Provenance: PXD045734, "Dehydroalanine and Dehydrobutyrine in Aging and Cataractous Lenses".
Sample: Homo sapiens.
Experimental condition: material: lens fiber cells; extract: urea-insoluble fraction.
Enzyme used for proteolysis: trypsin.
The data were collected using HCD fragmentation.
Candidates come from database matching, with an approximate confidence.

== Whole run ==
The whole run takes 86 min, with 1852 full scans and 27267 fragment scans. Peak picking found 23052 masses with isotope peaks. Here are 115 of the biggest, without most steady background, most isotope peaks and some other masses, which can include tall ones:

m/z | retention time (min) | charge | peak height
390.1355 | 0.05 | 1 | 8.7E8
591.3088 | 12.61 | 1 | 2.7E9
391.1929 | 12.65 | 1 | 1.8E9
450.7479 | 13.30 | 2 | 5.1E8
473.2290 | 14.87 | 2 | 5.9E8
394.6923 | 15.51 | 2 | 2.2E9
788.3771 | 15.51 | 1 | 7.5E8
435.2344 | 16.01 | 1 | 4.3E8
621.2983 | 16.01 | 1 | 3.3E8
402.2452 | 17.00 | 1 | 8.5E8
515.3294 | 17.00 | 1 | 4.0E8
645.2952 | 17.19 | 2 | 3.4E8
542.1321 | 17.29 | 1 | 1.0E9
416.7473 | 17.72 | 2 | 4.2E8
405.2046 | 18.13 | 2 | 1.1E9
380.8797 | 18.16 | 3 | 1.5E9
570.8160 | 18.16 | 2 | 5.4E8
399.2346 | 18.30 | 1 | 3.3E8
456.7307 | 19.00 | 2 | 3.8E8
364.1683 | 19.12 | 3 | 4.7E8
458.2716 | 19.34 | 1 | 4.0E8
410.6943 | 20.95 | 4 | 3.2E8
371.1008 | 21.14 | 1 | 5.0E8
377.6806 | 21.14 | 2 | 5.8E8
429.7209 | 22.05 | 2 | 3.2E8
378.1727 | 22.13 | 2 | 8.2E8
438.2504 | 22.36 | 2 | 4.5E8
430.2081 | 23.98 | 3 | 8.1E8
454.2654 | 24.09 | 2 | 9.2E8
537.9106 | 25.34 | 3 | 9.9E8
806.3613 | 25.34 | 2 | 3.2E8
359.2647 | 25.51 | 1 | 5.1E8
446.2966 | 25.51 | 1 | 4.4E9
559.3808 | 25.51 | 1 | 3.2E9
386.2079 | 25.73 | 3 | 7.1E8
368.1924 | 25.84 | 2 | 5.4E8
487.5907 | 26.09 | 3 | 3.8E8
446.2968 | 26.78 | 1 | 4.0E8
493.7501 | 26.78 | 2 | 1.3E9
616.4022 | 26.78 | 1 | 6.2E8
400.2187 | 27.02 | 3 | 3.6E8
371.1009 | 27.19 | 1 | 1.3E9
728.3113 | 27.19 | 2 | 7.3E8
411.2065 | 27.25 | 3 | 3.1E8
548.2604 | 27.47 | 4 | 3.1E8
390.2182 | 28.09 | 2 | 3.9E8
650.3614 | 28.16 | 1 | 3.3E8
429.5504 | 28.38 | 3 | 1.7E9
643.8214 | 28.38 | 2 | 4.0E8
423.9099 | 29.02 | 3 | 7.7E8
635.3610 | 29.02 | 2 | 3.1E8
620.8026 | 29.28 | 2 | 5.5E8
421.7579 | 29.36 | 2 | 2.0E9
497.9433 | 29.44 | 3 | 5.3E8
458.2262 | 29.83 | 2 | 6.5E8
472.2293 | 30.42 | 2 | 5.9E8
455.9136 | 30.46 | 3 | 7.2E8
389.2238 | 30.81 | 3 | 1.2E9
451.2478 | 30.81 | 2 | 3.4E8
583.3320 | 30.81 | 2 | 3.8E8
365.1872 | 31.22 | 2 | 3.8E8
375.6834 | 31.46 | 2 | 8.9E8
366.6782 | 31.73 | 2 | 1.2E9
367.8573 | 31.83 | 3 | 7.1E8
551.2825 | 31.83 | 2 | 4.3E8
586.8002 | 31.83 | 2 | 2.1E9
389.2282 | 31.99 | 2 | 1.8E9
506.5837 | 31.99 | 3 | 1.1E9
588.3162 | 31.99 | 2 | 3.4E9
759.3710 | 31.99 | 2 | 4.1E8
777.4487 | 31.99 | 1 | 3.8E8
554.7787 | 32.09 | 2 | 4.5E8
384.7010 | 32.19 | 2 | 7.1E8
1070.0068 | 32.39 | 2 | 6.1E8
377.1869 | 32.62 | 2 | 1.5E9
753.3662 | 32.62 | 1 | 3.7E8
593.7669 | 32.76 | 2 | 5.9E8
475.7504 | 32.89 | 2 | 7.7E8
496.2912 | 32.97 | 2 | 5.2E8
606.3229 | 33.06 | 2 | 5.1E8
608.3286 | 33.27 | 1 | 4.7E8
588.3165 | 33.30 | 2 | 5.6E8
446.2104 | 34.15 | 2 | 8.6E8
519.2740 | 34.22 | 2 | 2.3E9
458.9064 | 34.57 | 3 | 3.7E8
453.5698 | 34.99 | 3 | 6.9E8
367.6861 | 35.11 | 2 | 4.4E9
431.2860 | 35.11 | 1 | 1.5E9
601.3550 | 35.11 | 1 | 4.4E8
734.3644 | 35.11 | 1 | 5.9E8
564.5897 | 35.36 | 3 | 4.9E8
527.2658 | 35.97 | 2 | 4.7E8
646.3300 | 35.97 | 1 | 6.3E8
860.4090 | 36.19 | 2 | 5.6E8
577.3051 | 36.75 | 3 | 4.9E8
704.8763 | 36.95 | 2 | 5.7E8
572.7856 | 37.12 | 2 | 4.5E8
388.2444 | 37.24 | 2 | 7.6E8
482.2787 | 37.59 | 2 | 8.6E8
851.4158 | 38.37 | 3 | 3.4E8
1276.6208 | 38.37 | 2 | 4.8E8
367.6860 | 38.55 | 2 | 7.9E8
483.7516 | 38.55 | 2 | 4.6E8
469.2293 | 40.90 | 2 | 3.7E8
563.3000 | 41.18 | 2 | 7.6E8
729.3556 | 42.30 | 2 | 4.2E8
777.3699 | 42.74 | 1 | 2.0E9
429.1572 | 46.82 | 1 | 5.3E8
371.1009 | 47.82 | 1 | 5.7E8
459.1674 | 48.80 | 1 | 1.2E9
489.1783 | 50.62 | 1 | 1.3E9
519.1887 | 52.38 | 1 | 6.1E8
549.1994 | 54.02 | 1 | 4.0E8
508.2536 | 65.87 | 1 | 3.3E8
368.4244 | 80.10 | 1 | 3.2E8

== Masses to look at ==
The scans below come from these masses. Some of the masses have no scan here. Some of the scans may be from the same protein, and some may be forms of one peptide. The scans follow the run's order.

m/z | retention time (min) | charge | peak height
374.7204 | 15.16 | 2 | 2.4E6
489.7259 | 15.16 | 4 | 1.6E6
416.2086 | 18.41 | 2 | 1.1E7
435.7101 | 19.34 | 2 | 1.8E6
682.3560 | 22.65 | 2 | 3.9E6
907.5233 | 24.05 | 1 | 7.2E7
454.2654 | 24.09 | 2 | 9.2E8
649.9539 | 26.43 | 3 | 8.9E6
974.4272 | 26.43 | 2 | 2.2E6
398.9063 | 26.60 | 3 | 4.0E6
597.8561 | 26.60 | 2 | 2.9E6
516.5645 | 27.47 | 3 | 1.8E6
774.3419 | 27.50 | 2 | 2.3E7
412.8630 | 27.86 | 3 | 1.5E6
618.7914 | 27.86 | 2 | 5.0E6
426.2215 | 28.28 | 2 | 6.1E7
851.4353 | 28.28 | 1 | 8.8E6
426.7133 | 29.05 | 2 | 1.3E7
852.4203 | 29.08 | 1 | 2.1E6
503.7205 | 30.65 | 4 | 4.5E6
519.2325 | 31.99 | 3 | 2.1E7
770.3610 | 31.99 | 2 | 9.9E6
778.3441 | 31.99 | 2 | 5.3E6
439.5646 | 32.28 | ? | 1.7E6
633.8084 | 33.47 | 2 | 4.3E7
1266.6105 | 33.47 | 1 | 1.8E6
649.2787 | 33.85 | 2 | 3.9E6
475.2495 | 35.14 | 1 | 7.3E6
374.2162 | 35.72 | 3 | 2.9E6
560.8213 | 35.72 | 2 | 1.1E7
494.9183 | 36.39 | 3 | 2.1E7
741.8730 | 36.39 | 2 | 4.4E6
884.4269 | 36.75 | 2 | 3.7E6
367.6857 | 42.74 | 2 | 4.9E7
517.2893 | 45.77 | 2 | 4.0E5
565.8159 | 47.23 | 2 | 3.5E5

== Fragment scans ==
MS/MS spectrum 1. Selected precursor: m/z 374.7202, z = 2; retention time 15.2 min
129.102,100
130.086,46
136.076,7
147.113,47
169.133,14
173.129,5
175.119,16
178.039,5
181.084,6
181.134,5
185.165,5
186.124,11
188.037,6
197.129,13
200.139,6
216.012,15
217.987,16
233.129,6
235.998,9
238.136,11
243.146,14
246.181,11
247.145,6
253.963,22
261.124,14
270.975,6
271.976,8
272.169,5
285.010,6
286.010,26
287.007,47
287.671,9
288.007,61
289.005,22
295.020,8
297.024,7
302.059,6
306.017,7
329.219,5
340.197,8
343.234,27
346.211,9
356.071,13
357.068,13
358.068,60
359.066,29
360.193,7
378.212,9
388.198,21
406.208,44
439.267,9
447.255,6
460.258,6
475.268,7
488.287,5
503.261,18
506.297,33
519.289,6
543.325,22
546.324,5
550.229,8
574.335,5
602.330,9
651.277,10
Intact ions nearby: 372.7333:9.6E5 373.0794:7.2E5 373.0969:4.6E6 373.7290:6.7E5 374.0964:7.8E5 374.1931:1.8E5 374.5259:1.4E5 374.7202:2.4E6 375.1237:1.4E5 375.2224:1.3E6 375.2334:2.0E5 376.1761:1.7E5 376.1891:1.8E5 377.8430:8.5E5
Identified fragments: 129.102 [y1-H2O] | 147.113 [y1] | 130.086 [y1-NH3] | 406.208 [b4] | 506.297 [y4] | 343.234 [y3] | 388.198 [b4-H2O] | 503.261 [b5] | 243.146 [b3] | 246.181 [y2] | 378.212 [a4] | 346.211 [y6²⁺] | 602.330 [b6] | 136.076 [immonium Y] | 360.193 [YPV internal] | 475.268 [a5] | 488.287 [y4-H2O] | 574.335 [a6]
Putative peptide: GGKYPVK (confidence 98%)

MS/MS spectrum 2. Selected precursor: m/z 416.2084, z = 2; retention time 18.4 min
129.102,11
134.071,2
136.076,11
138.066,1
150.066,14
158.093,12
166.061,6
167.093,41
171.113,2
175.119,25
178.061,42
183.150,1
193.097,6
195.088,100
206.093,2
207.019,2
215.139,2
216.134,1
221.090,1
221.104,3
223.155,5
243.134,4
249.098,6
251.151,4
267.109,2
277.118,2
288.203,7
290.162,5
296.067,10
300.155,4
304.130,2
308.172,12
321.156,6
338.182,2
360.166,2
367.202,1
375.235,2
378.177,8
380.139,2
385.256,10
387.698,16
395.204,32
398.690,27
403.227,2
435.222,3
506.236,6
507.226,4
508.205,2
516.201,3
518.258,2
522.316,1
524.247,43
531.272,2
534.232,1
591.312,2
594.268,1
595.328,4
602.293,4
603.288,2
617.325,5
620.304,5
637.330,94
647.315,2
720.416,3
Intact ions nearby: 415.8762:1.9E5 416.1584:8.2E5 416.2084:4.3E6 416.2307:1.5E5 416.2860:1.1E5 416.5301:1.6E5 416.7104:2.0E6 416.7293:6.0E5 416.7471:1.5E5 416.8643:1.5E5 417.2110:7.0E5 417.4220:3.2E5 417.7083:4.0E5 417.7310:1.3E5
Identified fragments: 195.088 [b2] | 637.330 [y5] | 524.247 [y4] | 167.093 [a2] | 395.204 [y3] | 175.119 [y1] | 387.698 [y6²⁺] | 308.172 [b3] | 158.093 [y1-NH3] | 136.076 [immonium Y] | 378.177 [y3-NH3] | 321.156 [y2-NH3] | 506.236 [y4-H2O] | 193.097 [GY-CO internal] | 290.162 [b3-H2O] | 223.155 [HL-CO internal] | 620.304 [y5-NH3] | 251.151 [HL internal] | 243.134 [LQ(deam) internal] | 300.155 [LQ(deam)G internal] | 215.139 [LQ(deam)-CO internal] | 338.182 [y2] | 221.090 [GY internal]
Putative peptide: GHLQ(deam)GYR (confidence 99%)

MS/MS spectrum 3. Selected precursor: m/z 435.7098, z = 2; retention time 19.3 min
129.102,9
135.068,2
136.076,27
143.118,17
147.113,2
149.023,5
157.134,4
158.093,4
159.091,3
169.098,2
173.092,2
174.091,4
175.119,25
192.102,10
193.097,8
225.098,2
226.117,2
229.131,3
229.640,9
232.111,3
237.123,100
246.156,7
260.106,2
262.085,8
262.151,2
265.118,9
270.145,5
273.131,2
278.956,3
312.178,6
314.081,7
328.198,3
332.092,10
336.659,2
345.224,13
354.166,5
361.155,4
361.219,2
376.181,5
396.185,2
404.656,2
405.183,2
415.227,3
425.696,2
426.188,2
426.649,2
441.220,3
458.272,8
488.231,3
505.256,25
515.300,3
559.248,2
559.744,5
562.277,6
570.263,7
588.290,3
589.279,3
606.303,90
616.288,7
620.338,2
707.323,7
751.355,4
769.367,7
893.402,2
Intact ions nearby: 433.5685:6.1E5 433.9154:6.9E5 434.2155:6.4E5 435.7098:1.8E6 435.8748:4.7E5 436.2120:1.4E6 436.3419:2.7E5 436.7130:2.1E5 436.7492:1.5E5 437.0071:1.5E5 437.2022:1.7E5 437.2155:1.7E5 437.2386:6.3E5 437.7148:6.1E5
Identified fragments: 237.123 [a2] | 606.303 [y5] | 136.076 [immonium Y] | 175.119 [y1] | 505.256 [y4] | 345.224 [y3] | 265.118 [b2] | 262.085 [TC(cam) internal] | 246.156 [y2] | 769.367 [y6] | 376.181 [y6-H2O²⁺] | 158.093 [y1-NH3] | 361.155 [TC(cam)V internal] | 751.355 [y6-H2O] | 229.131 [y2-NH3] | 328.198 [y3-NH3] | 589.279 [y5-NH3] | 588.290 [y5-H2O] | 232.111 [C(cam)V-CO internal] | 488.231 [y4-NH3] | 260.106 [C(cam)V internal]
Putative peptide: TYTC(cam)VAR (confidence 99%)

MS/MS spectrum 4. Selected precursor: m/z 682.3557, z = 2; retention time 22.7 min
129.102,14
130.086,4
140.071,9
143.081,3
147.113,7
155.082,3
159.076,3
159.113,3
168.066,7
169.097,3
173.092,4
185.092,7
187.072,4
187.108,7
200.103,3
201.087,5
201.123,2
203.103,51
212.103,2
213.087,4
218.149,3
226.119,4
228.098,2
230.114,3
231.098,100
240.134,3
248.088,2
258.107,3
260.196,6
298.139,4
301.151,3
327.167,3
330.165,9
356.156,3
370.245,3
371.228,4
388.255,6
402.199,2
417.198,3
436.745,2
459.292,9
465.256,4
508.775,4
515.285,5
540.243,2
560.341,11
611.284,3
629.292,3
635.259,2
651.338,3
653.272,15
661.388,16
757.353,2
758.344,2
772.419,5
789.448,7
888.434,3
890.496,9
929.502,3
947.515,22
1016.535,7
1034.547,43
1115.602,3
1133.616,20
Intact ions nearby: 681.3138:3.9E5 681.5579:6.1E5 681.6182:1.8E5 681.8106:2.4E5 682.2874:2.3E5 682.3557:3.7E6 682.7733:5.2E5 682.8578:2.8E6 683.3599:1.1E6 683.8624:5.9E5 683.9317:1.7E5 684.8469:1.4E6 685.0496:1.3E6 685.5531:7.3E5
Identified fragments: 231.098 [b2] | 203.103 [a2] | 1034.547 [y10] | 947.515 [y9] | 1133.616 [y11] | 661.388 [y6] | 129.102 [y1-H2O] | 560.341 [y5] | 459.292 [y4] | 330.165 [b3] | 890.496 [y8] | 1016.535 [y10-H2O] | 789.448 [y7] | 147.113 [y1] | 187.108 [VS internal] | 260.196 [y2] | 388.255 [y3] | 772.419 [y7-NH3] | 173.092 [TA internal] | 130.086 [y1-NH3] | 508.775 [y10-H2O²⁺] | 465.256 [y9-H2O²⁺] | 371.228 [y3-NH3] | 213.087 [b2-H2O] | 200.103 [AQ internal] | 159.113 [VS-CO internal] | 159.076 [GT internal] | 155.082 [TA-H2O internal] | 1115.602 [y11-H2O] | 169.097 [VS-H2O internal] | 301.151 [TAQ internal] | 417.198 [b4] | 230.114 [TQ internal] | 929.502 [y9-H2O] | 370.245 [y3-H2O] | 402.199 [QTTA internal] | 436.745 [y8-H2O²⁺] | 212.103 [TQ-H2O internal]
Putative peptide: TEVSGTQTTAQLK (confidence 99%)

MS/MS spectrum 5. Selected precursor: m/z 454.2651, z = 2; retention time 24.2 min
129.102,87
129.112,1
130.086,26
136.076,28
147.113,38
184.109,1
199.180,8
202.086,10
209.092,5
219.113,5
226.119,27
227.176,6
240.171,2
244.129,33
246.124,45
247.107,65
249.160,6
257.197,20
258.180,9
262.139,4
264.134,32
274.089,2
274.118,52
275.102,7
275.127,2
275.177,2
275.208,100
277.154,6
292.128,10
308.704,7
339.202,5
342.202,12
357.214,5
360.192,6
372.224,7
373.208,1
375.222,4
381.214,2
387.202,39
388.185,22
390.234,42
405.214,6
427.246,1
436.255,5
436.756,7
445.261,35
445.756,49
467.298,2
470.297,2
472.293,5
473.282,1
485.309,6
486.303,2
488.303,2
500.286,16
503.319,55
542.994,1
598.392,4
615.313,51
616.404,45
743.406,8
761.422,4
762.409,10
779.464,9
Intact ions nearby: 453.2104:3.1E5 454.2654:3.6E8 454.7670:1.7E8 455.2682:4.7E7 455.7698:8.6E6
Identified fragments: 275.208 [y2] | 129.102 [y1-H2O] | 503.319 [y4] | 274.118 [b2-H2O] | 615.313 [b5-H2O] | 445.756 [precursor-NH3²⁺] | 616.404 [y5] | 390.234 [y3] | 387.202 [b3-H2O] | 147.113 [y1] | 445.261 [precursor-H2O²⁺] | 244.129 [DK internal] | 264.134 [a2] | 136.076 [immonium Y] | 130.086 [y1-NH3] | 388.185 [b3-NH3] | 257.197 [y2-H2O] | 500.286 [b4-H2O] | 342.202 [LLD internal] | 292.128 [b2] | 779.464 [y6] | 258.180 [y2-NH3] | 199.180 [LL-CO internal] | 743.406 [b6-H2O] | 308.704 [y5²⁺] | 372.224 [y3-H2O] | 275.102 [b2-NH3] | 485.309 [y4-H2O] | 249.160 [YL-CO internal] | 405.214 [b3] | 227.176 [LL internal] | 277.154 [YL internal] | 357.214 [LDK internal] | 598.392 [y5-H2O] | 761.422 [b6] | 470.297 [LLDK internal] | 381.214 [b6²⁺] | 373.208 [y3-NH3]
Putative peptide: QYLLDKK (confidence 99%)

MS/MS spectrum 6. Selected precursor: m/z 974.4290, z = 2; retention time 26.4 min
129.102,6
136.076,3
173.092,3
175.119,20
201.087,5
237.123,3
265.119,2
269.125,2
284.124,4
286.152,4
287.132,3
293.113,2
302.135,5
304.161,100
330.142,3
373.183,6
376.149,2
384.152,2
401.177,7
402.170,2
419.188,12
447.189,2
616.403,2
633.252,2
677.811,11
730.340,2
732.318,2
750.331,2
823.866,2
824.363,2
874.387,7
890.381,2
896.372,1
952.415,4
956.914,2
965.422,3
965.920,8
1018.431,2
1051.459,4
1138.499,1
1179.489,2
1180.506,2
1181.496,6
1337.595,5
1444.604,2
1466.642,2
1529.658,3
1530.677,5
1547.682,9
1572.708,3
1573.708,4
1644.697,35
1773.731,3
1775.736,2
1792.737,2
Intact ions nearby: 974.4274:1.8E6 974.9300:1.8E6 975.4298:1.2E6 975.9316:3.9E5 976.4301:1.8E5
Identified fragments: 304.161 [y2] | 1644.697 [b14] | 175.119 [y1] | 419.188 [y3] | 677.811 [y11²⁺] | 965.920 [precursor-NH3²⁺] | 874.387 [y14²⁺] | 401.177 [y3-H2O] | 1181.496 [y9-NH3] | 1337.595 [y11-NH3] | 201.087 [b2] | 302.135 [b3] | 284.124 [b3-H2O] | 286.152 [y2-H2O] | 1529.658 [b13] | 136.076 [immonium Y] | 237.123 [TY-CO internal] | 1773.731 [b15] | 173.092 [a2] | 287.132 [y2-NH3] | 965.422 [precursor-H2O²⁺] | 1466.642 [y12-NH3] | 1180.506 [y9-H2O] | 750.331 [b7] | 890.381 [y7-NH3] | 1018.431 [y8-NH3] | 824.363 [y13²⁺+i] | 447.189 [b4-H2O] | 732.318 [b7-H2O] | 730.340 [y6-NH3] | 293.113 [YE internal] | 823.866 [y13²⁺] | 265.119 [TY internal] | 633.252 [b6-H2O]
Putative peptide: AETYEGVYQC(cam)TARN(deam)ER (confidence 90%)

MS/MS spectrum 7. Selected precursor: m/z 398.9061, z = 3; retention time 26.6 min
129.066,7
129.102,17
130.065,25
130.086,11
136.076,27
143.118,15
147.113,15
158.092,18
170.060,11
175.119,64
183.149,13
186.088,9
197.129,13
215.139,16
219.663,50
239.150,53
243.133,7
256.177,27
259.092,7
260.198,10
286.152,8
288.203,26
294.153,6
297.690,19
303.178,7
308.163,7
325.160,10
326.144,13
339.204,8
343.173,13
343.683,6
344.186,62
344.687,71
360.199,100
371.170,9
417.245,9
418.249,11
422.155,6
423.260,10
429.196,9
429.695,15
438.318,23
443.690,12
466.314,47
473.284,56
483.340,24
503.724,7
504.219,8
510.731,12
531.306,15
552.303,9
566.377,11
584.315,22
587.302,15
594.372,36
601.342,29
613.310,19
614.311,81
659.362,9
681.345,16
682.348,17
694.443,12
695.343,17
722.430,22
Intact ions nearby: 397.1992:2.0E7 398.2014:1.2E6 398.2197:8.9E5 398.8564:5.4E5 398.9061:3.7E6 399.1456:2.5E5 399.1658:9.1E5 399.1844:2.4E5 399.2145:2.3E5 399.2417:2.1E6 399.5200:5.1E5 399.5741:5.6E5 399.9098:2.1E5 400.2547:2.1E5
Identified fragments: 360.199 [y3] | 175.119 [y1] | 473.284 [y4] | 239.150 [b2-NH3] | 466.314 [b4] | 594.372 [b5] | 601.342 [y5] | 256.177 [b2] | 438.318 [a4] | 722.430 [b6] | 584.315 [y5-NH3] | 297.690 [b5²⁺] | 158.092 [y1-NH3] | 343.173 [y3-NH3] | 566.377 [a5] | 339.204 [PLQ internal] | 286.152 [y2-NH3] | 303.178 [y2]
Putative peptide: VRPLQQLGQR (confidence 99%)

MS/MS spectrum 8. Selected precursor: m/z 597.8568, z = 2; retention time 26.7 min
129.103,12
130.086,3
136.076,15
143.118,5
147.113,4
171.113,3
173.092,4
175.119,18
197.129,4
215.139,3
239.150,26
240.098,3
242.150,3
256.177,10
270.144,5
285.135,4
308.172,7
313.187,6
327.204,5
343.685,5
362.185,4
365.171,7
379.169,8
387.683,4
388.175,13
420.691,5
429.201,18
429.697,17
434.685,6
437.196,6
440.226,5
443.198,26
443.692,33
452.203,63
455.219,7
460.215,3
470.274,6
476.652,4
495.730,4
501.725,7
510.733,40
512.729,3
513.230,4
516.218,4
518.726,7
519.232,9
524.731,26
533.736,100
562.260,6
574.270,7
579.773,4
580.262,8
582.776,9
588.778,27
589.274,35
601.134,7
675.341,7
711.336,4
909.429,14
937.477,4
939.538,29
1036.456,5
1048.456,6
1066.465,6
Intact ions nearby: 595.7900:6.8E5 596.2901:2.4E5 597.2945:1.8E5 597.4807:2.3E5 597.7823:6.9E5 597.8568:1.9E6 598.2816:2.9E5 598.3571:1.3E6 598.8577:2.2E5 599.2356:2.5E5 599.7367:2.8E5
Identified fragments: none made
Putative peptide: no reliable match

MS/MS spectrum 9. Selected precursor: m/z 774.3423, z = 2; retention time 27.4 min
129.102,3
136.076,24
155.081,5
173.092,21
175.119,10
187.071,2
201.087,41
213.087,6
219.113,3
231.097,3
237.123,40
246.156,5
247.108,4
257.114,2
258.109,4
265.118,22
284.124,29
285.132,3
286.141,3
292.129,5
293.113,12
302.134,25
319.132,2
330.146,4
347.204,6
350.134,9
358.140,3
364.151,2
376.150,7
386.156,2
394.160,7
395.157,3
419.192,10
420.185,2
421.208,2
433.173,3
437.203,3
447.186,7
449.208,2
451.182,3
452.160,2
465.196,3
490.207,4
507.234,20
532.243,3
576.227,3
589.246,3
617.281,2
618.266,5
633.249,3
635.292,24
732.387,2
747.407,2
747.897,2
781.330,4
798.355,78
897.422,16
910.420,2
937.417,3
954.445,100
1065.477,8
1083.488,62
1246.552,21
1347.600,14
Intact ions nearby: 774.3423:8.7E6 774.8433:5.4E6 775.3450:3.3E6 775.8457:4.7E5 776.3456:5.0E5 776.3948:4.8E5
Against scan 6, this peptide measures about 400.17 Da lighter. Recurring here: that scan's b2, b3 and y1.
Identified fragments: 954.445 [y8] | 798.355 [y6] | 1083.488 [y9] | 201.087 [b2] | 237.123 [TY-CO internal] | 284.124 [b3-H2O] | 302.134 [b3] | 635.292 [y5] | 136.076 [immonium Y] | 265.118 [TY internal] | 173.092 [a2] | 1246.552 [y10] | 507.234 [y4] | 897.422 [y7] | 1347.600 [y11] | 293.113 [YE internal] | 175.119 [y1] | 350.134 [YEG internal] | 1065.477 [y9-H2O] | 376.150 [ETY-H2O internal] | 394.160 [ETY internal] | 447.186 [b4-H2O] | 213.087 [ET-H2O internal] | 347.204 [y3] | 246.156 [y2] | 618.266 [y5-NH3] | 292.129 [YQ internal] | 781.330 [y6-NH3] | 490.207 [y4-NH3] | 247.108 [TY-H2O internal] | 937.417 [y8-NH3] | 451.182 [TYEG internal] | 231.097 [ET internal] | 576.227 [b5-H2O] | 465.196 [b4] | 633.249 [b6-H2O] | 437.203 [a4] | 286.141 [EGV internal] | 187.071 [EG internal] | 617.281 [y5-H2O] | 452.160 [YQC(cam) internal]
Putative peptide: AETYEGVYQC(cam)TAR (confidence 99%)

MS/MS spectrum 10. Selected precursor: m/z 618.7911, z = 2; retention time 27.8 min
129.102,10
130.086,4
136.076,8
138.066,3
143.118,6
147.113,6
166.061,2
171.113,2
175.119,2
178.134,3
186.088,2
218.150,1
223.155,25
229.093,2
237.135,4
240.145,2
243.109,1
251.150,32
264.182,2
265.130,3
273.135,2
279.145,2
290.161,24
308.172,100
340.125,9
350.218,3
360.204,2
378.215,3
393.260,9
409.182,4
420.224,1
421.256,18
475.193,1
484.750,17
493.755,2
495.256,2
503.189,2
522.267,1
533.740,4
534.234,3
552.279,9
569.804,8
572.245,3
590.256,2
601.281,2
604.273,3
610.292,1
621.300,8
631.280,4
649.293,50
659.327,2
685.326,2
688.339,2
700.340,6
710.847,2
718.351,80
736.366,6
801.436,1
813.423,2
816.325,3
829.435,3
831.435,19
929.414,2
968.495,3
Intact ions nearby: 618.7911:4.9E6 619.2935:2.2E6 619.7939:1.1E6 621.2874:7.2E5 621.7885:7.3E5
Identified fragments: 308.172 [b3] | 718.351 [y7-H3PO4] | 251.150 [HL internal] | 223.155 [HL-CO internal] | 290.161 [b3-H2O] | 831.435 [y8-H3PO4] | 421.256 [b4] | 484.750 [y9-H3PO4²⁺] | 129.102 [y1-H2O] | 552.279 [y5] | 393.260 [a4] | 569.804 [precursor-H3PO4²⁺] | 621.300 [y6-H3PO4] | 136.076 [immonium Y] | 147.113 [y1] | 143.118 [a2] | 533.740 [y9²⁺] | 130.086 [y1-NH3] | 237.135 [VH internal] | 816.325 [y7] | 968.495 [y9-H3PO4] | 350.218 [VHL internal] | 829.435 [b9-H3PO4] | 495.256 [y4] | 171.113 [b2] | 929.414 [y8] | 186.088 [GQ internal] | 243.109 [GGQ internal] | 420.224 [y3-H2O]
Putative peptide: AVHLPS(ph)GGQYK (confidence 99%)

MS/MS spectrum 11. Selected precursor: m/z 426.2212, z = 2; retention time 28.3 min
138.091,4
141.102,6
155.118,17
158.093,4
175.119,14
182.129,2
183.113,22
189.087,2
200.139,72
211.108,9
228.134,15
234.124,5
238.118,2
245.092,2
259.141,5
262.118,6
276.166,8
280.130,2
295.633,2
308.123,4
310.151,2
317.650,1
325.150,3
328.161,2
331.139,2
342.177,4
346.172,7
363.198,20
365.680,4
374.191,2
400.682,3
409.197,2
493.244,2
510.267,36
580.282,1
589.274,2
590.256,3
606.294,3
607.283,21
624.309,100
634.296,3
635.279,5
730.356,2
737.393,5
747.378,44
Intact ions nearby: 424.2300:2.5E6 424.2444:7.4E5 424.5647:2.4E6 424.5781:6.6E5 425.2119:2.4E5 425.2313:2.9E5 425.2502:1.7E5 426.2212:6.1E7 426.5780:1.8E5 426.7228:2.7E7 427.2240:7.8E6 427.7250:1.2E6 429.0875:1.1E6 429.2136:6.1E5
Identified fragments: 624.309 [y5] | 200.139 [a2] | 510.267 [y4] | 607.283 [y5-NH3] | 363.198 [y3] | 228.134 [b2] | 175.119 [y1] | 211.108 [b2-NH3] | 276.166 [y2] | 346.172 [y3-NH3] | 262.118 [NF internal] | 259.141 [y2-NH3] | 234.124 [NF-CO internal] | 737.393 [y6] | 158.093 [y1-NH3] | 342.177 [b3] | 606.294 [y5-H2O] | 325.150 [b3-NH3] | 189.087 [ST internal] | 493.244 [y4-NH3]
Putative peptide: NLNFSTR (confidence 99%)

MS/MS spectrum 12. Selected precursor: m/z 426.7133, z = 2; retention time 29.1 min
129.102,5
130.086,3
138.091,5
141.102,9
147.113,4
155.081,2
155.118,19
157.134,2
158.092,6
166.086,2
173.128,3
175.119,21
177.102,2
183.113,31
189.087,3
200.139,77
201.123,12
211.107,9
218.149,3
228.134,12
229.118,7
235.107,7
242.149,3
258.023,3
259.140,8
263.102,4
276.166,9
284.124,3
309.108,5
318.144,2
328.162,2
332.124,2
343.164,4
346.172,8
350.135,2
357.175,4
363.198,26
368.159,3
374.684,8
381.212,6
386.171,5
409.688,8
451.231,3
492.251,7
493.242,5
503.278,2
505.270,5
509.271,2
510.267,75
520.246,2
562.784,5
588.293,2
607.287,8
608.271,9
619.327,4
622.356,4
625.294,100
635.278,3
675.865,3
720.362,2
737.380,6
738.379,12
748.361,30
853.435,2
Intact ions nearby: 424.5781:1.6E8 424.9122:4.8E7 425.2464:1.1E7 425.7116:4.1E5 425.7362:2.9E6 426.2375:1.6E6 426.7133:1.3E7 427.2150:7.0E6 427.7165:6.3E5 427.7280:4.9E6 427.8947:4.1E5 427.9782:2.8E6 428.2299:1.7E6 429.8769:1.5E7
Compared with scan 11, this peptide measures about 0.98 Da heavier. Recurring here: that scan's b2, y1, y2, y3 and y4. Shifted by that mass: scan 11's b3 to 343.164, y5 to 625.294, y6 to 738.379.
Identified fragments: 625.294 [y5] | 200.139 [a2] | 510.267 [y4] | 363.198 [y3] | 175.119 [y1] | 738.379 [y6] | 201.123 [LN(deam)-CO internal] | 228.134 [b2] | 608.271 [y5-NH3] | 276.166 [y2] | 211.107 [b2-NH3] | 259.140 [y2-NH3] | 346.172 [y3-NH3] | 607.287 [y5-H2O] | 229.118 [LN(deam) internal] | 235.107 [FS internal] | 492.251 [y4-H2O] | 158.092 [y1-NH3] | 493.242 [y4-NH3] | 343.164 [b3] | 263.102 [N(deam)F internal] | 189.087 [ST internal] | 332.124 [N(deam)FS-H2O internal] | 350.135 [N(deam)FS internal] | 720.362 [y6-H2O]
Putative peptide: NLN(deam)FSTR (confidence 99%)

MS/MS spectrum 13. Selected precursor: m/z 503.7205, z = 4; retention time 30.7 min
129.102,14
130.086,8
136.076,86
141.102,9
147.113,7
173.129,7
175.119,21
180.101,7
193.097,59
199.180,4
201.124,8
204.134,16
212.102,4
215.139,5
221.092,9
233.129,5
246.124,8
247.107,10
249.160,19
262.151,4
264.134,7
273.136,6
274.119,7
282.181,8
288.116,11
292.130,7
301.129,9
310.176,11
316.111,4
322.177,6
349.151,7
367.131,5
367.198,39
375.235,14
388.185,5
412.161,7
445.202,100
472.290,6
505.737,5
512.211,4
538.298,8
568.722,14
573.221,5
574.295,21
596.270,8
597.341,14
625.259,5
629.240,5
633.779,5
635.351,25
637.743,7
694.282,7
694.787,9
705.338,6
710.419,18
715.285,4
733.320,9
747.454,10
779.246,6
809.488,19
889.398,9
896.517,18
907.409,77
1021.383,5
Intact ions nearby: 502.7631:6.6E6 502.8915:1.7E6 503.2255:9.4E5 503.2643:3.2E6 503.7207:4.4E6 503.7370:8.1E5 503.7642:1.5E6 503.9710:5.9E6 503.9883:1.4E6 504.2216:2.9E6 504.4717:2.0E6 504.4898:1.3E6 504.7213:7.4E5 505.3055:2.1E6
Identified fragments: 136.076 [immonium Y] | 193.097 [a2] | 129.102 [y1-H2O] | 310.176 [y2] | 733.320 [y6] | 221.092 [b2] | 694.787 [y11²⁺+i] | 130.086 [y1-NH3] | 596.270 [y5] | 694.282 [y11²⁺] | 637.743 [y10²⁺] | 147.113 [y1] | 349.151 [b3] | 573.221 [y9²⁺] | 629.240 [y10-NH3²⁺] | 512.211 [b4]
Putative peptide: GYQYILEC(cam)DHHGGD(cam)YK (confidence 50%); alternatively GYQYILEC(cam)DHH(cam)GGDYK (confidence 15%)

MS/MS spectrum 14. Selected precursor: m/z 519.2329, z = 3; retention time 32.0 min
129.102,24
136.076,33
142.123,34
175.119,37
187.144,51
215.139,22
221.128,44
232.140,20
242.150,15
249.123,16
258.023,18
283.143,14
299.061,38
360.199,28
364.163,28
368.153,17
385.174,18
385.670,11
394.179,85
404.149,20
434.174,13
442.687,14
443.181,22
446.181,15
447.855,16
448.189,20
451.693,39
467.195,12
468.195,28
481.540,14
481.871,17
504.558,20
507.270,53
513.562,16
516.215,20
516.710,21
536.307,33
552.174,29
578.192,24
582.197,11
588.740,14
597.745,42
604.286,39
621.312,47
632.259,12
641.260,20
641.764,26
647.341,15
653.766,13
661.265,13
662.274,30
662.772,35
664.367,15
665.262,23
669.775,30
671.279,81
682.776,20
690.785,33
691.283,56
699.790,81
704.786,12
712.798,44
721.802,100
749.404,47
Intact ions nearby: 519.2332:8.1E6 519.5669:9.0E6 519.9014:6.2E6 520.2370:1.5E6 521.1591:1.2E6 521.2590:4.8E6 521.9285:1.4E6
Identified fragments: 721.802 [y11²⁺] | 671.279 [y10²⁺] | 691.283 [b11²⁺] | 507.270 [y4] | 187.144 [a2] | 621.312 [y5] | 749.404 [y6] | 712.798 [y11-H2O²⁺] | 221.128 [TF-CO internal] | 597.745 [y9²⁺] | 604.286 [y5-NH3] | 451.693 [y7²⁺] | 175.119 [y1] | 662.772 [b10²⁺] | 136.076 [immonium Y] | 662.274 [y10-H2O²⁺] | 360.199 [y3] | 468.195 [b7²⁺] | 215.139 [b2] | 443.181 [y7-NH3²⁺] | 682.776 [b11-NH3²⁺] | 516.215 [y8²⁺] | 232.140 [y2] | 448.189 [y10³⁺+i] | 481.871 [y11³⁺+i] | 249.123 [TF internal] | 513.562 [precursor-NH3³⁺] | 447.855 [y10³⁺] | 588.740 [y9-H2O²⁺] | 481.540 [y11³⁺] | 442.687 [y7-H2O²⁺]
Putative peptide: ITFYEDKNFQGR with a calcium ion in place of two protons (+37.947 Da) (unlocalised) (confidence 90%)

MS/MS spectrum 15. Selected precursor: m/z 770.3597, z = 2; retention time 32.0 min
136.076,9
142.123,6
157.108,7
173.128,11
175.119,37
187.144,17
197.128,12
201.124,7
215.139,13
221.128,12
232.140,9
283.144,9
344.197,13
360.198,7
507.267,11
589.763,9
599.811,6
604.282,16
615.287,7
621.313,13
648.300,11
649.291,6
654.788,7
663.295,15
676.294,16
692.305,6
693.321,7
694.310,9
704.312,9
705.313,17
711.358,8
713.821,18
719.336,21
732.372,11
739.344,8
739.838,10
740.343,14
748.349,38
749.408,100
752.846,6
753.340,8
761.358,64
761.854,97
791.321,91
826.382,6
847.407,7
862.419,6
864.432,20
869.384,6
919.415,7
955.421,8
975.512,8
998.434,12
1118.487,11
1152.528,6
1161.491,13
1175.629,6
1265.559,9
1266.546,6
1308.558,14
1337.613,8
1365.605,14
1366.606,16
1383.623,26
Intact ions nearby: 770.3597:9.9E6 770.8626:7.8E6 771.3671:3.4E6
Compared with scan 14, this peptide measures about 15.97 Da lighter. The peaks in common include that scan's b2, y1, y2, y3, y4, y5 and y6. Moved by the same mass, divided by the ion's charge: that scan's y9²⁺ to 589.763, y10²⁺ to 663.295, y11²⁺ to 713.821.
Identified fragments: 749.408 [y6] | 761.854 [precursor-NH3²⁺] | 791.321 [b6] | 761.358 [precursor-H2O²⁺] | 175.119 [y1] | 864.432 [y7] | 713.821 [y11²⁺] | 187.144 [a2] | 705.313 [y11-NH3²⁺] | 676.294 [b5] | 1366.606 [b11+i] | 604.282 [y5-NH3] | 663.295 [y10²⁺] | 1308.558 [y10-NH3] | 1365.605 [b11] | 344.197 [b3-H2O] | 215.139 [b2] | 1161.491 [y9-NH3] | 621.313 [y5] | 197.128 [b2-H2O] | 998.434 [y8-NH3] | 648.300 [a5] | 732.372 [y6-NH3] | 507.267 [y4] | 136.076 [immonium Y] | 232.140 [y2] | 589.763 [y9²⁺] | 1337.613 [a11] | 360.198 [y3] | 919.415 [b7] | 847.407 [y7-NH3] | 157.108 [y1-H2O]
Putative peptide: ITFYEDKNFQGR with a sodium ion in place of a proton (+21.982 Da); the site is not settled (confidence 90%)

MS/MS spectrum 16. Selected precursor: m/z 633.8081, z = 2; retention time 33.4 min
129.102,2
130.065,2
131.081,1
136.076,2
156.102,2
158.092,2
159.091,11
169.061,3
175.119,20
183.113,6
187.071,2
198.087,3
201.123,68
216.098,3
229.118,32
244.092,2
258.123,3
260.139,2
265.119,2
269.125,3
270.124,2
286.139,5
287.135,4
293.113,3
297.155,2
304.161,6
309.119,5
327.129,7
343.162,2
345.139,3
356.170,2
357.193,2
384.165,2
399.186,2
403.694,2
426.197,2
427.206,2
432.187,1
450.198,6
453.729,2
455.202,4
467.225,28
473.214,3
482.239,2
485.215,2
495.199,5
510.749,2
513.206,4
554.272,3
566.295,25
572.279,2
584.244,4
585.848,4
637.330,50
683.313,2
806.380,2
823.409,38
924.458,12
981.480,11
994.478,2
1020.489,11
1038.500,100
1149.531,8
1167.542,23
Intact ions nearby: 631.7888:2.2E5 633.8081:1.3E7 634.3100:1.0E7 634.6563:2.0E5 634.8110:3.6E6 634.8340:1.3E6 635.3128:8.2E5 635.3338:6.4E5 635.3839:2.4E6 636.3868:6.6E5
Identified fragments: 1038.500 [y9] | 201.123 [a2] | 637.330 [y5] | 823.409 [y6] | 229.118 [b2] | 467.225 [y3] | 566.295 [y4] | 1167.542 [y10] | 175.119 [y1] | 924.458 [y7] | 1020.489 [y9-H2O] | 981.480 [y8] | 159.091 [immonium W] | 1149.531 [y10-H2O] | 450.198 [y3-NH3] | 304.161 [y2] | 286.139 [b3] | 287.135 [y2-NH3] | 198.087 [GGT-H2O internal] | 216.098 [GGT internal] | 258.123 [WA internal] | 345.139 [EGGT internal] | 169.061 [EG-H2O internal] | 293.113 [YE internal] | 683.313 [b7-H2O] | 453.729 [y7-H2O²⁺] | 426.197 [b5-H2O] | 136.076 [immonium Y] | 343.162 [b4] | 244.092 [EGG internal] | 806.380 [y6-NH3] | 158.092 [y1-NH3] | 510.749 [y9-H2O²⁺] | 482.239 [y8-H2O²⁺] | 265.119 [YE-CO internal] | 357.193 [WAV internal] | 187.071 [EG internal] | 403.694 [y6-NH3²⁺]
Putative peptide: VEGGTWAVYER (confidence 99%)

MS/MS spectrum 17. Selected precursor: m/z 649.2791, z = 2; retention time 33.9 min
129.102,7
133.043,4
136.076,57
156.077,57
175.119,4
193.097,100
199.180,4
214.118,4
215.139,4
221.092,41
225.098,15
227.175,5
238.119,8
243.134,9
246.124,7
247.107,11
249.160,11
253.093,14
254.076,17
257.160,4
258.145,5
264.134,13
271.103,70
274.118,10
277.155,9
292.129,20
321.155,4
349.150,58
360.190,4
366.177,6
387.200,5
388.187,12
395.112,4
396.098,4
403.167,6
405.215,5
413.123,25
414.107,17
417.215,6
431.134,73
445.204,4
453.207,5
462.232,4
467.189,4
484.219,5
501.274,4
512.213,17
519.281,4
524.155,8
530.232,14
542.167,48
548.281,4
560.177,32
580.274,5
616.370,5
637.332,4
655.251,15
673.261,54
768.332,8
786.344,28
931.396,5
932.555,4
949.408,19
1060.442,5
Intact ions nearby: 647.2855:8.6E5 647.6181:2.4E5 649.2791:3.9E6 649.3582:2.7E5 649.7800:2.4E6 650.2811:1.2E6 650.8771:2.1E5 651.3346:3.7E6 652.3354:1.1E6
Identified fragments: 193.097 [a2] | 431.134 [y3] | 271.103 [y2] | 349.150 [b3] | 136.076 [immonium Y] | 156.077 [y1] | 673.261 [y5] | 542.167 [y4-H2O] | 221.092 [b2] | 560.177 [y4] | 786.344 [y6] | 413.123 [y3-H2O] | 292.129 [YQ internal] | 949.408 [y7] | 512.213 [b4] | 655.251 [y5-H2O] | 530.232 [y8-H2O²⁺] | 253.093 [y2-H2O] | 264.134 [YQ-CO internal] | 249.160 [YI-CO internal] | 277.155 [YI internal] | 243.134 [LE internal] | 768.332 [y6-H2O] | 403.167 [LEC(cam) internal] | 405.215 [QYI internal] | 1060.442 [y8-NH3] | 931.396 [y7-H2O] | 227.175 [IL internal] | 484.219 [a4] | 321.155 [a3] | 133.043 [immonium C(cam)] | 215.139 [LE-CO internal] | 519.281 [YILE internal] | 199.180 [IL-CO internal]
Putative peptide: GYQYILEC(cam)DH (confidence 99%)

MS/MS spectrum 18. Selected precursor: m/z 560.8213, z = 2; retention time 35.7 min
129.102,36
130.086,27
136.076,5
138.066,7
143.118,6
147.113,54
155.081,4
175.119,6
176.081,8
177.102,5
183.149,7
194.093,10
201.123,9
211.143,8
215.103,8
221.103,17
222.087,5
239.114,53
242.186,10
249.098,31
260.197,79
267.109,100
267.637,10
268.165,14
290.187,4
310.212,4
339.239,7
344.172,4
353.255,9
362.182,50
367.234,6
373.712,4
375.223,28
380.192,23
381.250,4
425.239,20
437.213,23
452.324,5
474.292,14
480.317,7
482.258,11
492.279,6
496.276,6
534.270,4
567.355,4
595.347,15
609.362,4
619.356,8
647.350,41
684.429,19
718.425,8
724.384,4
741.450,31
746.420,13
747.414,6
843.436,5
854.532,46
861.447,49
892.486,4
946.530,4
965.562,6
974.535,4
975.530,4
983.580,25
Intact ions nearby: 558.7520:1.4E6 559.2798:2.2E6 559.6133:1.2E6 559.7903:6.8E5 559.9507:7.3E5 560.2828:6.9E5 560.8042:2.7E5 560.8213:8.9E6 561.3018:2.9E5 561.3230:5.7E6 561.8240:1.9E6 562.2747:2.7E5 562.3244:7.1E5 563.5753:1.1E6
Identified fragments: 267.109 [b2] | 260.197 [y2] | 147.113 [y1] | 239.114 [a2] | 362.182 [b3-H2O] | 861.447 [b8] | 854.532 [y8] | 647.350 [b6] | 129.102 [y1-H2O] | 741.450 [y7] | 249.098 [b2-H2O] | 375.223 [y3] | 130.086 [y1-NH3] | 983.580 [y9] | 437.213 [b4] | 380.192 [b3] | 425.239 [PLVD internal] | 684.429 [y6] | 474.292 [y4] | 268.165 [LGP internal] | 746.420 [b7] | 267.637 [b5²⁺] | 242.186 [y2-H2O] | 619.356 [a6] | 215.103 [VD internal] | 211.143 [PL internal] | 718.425 [a7] | 183.149 [PL-CO internal] | 965.562 [y9-H2O] | 367.234 [GPLV internal] | 843.436 [b8-H2O] | 946.530 [a9] | 381.250 [LGPL internal] | 975.530 [b9+i] | 310.212 [PLV internal] | 155.081 [GP internal] | 534.270 [b5] | 974.535 [b9] | 373.712 [b7²⁺]
Putative peptide: HELGPLVDLK (confidence 99%)

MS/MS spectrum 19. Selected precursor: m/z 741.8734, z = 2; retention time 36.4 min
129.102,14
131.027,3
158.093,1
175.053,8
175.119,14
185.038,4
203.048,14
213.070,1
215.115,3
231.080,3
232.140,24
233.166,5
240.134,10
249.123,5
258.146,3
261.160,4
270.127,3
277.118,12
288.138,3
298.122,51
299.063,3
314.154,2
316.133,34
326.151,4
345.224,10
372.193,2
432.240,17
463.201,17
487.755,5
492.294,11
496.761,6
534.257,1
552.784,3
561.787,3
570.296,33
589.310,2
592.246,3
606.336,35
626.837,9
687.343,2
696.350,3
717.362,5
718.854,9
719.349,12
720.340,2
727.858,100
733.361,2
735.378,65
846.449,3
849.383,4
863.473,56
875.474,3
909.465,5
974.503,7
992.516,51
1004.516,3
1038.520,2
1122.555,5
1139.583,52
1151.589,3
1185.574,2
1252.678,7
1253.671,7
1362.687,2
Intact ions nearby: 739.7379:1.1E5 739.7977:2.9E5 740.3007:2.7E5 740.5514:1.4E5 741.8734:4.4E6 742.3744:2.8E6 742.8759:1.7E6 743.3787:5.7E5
Identified fragments: 735.378 [y6] | 863.473 [y7] | 1139.583 [y9] | 992.516 [y8] | 606.336 [y5] | 570.296 [y9²⁺] | 232.140 [y2] | 432.240 [y7²⁺] | 175.119 [y1] | 277.118 [FE internal] | 492.294 [y4] | 345.224 [y3] | 240.134 [EK-H2O internal] | 626.837 [y10²⁺] | 1253.671 [y10+i] | 1252.678 [y10] | 974.503 [y8-H2O] | 496.761 [y8²⁺] | 233.166 [IF-CO internal] | 487.755 [y8-H2O²⁺] | 717.362 [y6-H2O] | 1122.555 [y9-NH3] | 249.123 [FE-CO internal] | 326.151 [b3-H2O] | 261.160 [IF internal] | 231.080 [b2] | 846.449 [y7-NH3] | 215.115 [y2-NH3] | 258.146 [EK internal] | 561.787 [y9-NH3²⁺] | 589.310 [y5-NH3] | 733.361 [precursor-NH3²⁺] | 158.093 [y1-NH3] | 213.070 [b2-H2O] | 534.257 [FEKE internal]
Putative peptide: M(ox)T(-h2o)IFEKENFIGR (confidence 90%)

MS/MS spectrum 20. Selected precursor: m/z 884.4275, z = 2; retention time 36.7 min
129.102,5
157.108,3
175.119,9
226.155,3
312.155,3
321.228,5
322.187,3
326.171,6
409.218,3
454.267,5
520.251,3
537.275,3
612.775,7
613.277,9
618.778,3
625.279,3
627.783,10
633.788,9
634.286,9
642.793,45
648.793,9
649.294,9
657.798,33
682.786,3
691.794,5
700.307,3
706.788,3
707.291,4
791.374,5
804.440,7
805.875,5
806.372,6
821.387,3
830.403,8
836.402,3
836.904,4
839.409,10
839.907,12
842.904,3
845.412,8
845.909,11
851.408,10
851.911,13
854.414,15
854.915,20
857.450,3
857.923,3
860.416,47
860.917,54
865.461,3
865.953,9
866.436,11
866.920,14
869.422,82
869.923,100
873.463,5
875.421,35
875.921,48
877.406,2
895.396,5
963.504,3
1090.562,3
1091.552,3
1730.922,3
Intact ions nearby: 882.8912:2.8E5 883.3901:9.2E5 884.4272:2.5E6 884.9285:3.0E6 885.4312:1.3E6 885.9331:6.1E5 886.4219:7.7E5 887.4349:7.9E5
Identified fragments: none made
Putative peptide: unidentified

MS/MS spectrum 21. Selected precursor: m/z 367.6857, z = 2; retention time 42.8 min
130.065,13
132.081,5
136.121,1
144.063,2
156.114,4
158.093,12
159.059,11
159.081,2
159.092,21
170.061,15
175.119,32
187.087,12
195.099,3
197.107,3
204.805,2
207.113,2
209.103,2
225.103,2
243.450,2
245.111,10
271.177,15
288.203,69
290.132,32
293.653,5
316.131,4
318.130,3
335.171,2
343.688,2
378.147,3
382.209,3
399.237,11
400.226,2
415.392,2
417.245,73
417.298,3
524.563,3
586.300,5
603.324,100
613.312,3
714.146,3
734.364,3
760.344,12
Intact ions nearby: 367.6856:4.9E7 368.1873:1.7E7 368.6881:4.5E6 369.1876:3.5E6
Identified fragments: none made
Putative peptide: not identified

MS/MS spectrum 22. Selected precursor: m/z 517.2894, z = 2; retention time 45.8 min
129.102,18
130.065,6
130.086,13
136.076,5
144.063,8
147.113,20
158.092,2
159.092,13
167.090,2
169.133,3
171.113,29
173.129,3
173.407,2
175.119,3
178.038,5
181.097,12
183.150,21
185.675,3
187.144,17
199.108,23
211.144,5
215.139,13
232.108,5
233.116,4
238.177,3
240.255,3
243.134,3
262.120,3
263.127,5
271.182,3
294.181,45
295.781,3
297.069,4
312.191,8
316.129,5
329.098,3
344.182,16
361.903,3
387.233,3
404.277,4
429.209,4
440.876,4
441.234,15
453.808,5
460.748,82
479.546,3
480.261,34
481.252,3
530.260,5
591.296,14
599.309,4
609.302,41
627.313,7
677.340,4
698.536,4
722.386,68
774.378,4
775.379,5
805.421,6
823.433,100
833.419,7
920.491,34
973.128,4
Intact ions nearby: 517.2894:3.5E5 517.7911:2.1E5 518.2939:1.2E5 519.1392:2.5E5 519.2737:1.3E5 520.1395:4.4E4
Identified fragments: 823.433 [y6] | 460.748 [y7²⁺] | 722.386 [y5] | 294.181 [y2] | 609.302 [y4] | 480.261 [y3] | 920.491 [y7] | 171.113 [PT-CO internal] | 199.108 [PT internal] | 183.150 [a2] | 147.113 [y1] | 129.102 [y1-H2O] | 187.144 [TI-CO internal] | 344.182 [TIE internal] | 441.234 [PTIE internal] | 591.296 [y4-H2O] | 130.086 [y1-NH3] | 215.139 [TI internal] | 159.092 [immonium W] | 181.097 [PT-H2O internal] | 312.191 [b3] | 627.313 [PTIEW internal] | 805.421 [y6-H2O] | 530.260 [TIEW internal] | 211.144 [b2] | 316.129 [EW internal] | 429.209 [IEW internal] | 774.378 [PTIEWF internal] | 243.134 [IE internal]
Putative peptide: LPTIEWFK (confidence 99%)

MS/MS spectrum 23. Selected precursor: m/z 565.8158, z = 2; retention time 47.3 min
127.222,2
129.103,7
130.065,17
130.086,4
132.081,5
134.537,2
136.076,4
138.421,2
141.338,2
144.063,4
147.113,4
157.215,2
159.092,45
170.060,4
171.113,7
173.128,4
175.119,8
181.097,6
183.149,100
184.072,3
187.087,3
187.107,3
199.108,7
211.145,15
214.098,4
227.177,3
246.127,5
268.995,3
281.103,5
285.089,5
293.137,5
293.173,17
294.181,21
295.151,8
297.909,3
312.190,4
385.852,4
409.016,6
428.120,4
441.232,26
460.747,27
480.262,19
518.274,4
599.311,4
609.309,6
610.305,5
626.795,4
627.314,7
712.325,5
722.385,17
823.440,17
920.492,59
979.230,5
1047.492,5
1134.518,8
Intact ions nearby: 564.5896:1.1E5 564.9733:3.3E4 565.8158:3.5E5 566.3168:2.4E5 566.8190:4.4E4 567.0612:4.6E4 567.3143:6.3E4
Against scan 22, the neutral mass is about 97.05 Da heavier. Recurring here: that scan's y1, y2, y3, y4, y5, y6, y7 and y7²⁺.
Identified fragments: 183.149 [a2] | 920.492 [y7] | 159.092 [immonium W] | 460.747 [y7²⁺] | 441.232 [PTIE internal] | 294.181 [y2] | 480.262 [y3] | 722.385 [y5] | 823.440 [y6] | 211.145 [b2] | 129.103 [y1-H2O] | 171.113 [PT-CO internal] | 199.108 [PT internal] | 627.314 [PTIEW internal] | 609.309 [y4] | 181.097 [PT-H2O internal] | 130.086 [y1-NH3] | 147.113 [y1] | 312.190 [LPT internal]
Putative peptide: PLPTIEWFK (confidence 99%)

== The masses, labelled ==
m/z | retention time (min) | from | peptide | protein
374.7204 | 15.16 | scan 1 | GGKYPVK | NRCAM
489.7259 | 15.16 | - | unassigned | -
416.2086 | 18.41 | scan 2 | GHLQ(deam)GYR | NRCAM
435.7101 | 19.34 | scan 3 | TYTC(cam)VAR | NRCAM
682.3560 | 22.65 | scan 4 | TEVSGTQTTAQLK | NRCAM
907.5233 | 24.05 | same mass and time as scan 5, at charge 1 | QYLLDKK | CRYGS
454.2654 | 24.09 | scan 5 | QYLLDKK | CRYGS
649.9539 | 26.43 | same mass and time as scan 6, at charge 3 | AETYEGVYQC(cam)TARN(deam)ER | NRCAM
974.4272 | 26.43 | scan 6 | AETYEGVYQC(cam)TARN(deam)ER | NRCAM
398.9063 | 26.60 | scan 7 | VRPLQQLGQR | CA4
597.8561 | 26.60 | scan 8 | unassigned | -
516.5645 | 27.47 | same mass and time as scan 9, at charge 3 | AETYEGVYQC(cam)TAR | NRCAM
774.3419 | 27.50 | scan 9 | AETYEGVYQC(cam)TAR | NRCAM
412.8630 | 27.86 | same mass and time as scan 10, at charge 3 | AVHLPS(ph)GGQYK | CRYGS
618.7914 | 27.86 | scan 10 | AVHLPS(ph)GGQYK | CRYGS
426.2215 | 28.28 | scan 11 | NLNFSTR | NRCAM
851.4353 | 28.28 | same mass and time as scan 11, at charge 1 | NLNFSTR | NRCAM
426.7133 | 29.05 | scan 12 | NLN(deam)FSTR | NRCAM
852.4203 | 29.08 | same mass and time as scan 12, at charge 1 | NLN(deam)FSTR | NRCAM
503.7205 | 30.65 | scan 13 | GYQYILEC(cam)DHHGGD(cam)YK (uncertain) | CRYBA1, if the peptide is right
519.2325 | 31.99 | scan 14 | ITFYEDKNFQGR plus a calcium ion in place of two protons (+37.947 Da), site not determined | CRYGS
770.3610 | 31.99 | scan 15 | ITFYEDKNFQGR, carrying a sodium ion in place of a proton (+21.982 Da) at an undetermined site | CRYGS
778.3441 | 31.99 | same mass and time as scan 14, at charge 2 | ITFYEDKNFQGR with a calcium ion in place of two protons (+37.947 Da); the site is not settled | CRYGS
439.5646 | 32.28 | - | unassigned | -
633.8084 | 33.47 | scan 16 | VEGGTWAVYER | CRYGS
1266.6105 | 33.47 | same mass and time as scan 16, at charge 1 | VEGGTWAVYER | CRYGS
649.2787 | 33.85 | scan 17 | GYQYILEC(cam)DH | CRYBA1
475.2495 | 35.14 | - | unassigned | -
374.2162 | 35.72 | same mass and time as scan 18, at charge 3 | HELGPLVDLK | NRCAM
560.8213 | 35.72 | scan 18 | HELGPLVDLK | NRCAM
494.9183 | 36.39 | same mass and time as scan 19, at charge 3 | M(ox)T(-h2o)IFEKENFIGR | CRYBA1
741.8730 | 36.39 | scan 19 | M(ox)T(-h2o)IFEKENFIGR | CRYBA1
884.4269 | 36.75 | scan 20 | unassigned | -
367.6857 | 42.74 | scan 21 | unassigned | -
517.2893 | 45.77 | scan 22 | LPTIEWFK | NRCAM
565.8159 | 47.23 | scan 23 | PLPTIEWFK | NRCAM

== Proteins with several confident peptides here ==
- Scans 1, 2, 3, 4, 6, 9, 11, 12, 18, 22 and 23: 10 peptides of Neuronal cell adhesion molecule (NRCAM, Q92823). These scans cover residues 114-129, 482-490, 522-528, 698-710, 876-882, 996-1005, 1017-1023 and 1195-1201 of its 1304 residues.
- Scans 5, 10, 14, 15 and 16: 4 peptides of Gamma-crystallin S (CRYGS, P22914). These scans cover residues 8-19, 42-52, 85-95 and 149-155 of its 178 residues.
- Scans 17 and 19: 2 peptides of Beta-crystallin A3 (CRYBA1, P05813). These scans cover residues 126-137 and 178-187 of its 215 residues. Scan 13 may belong here too.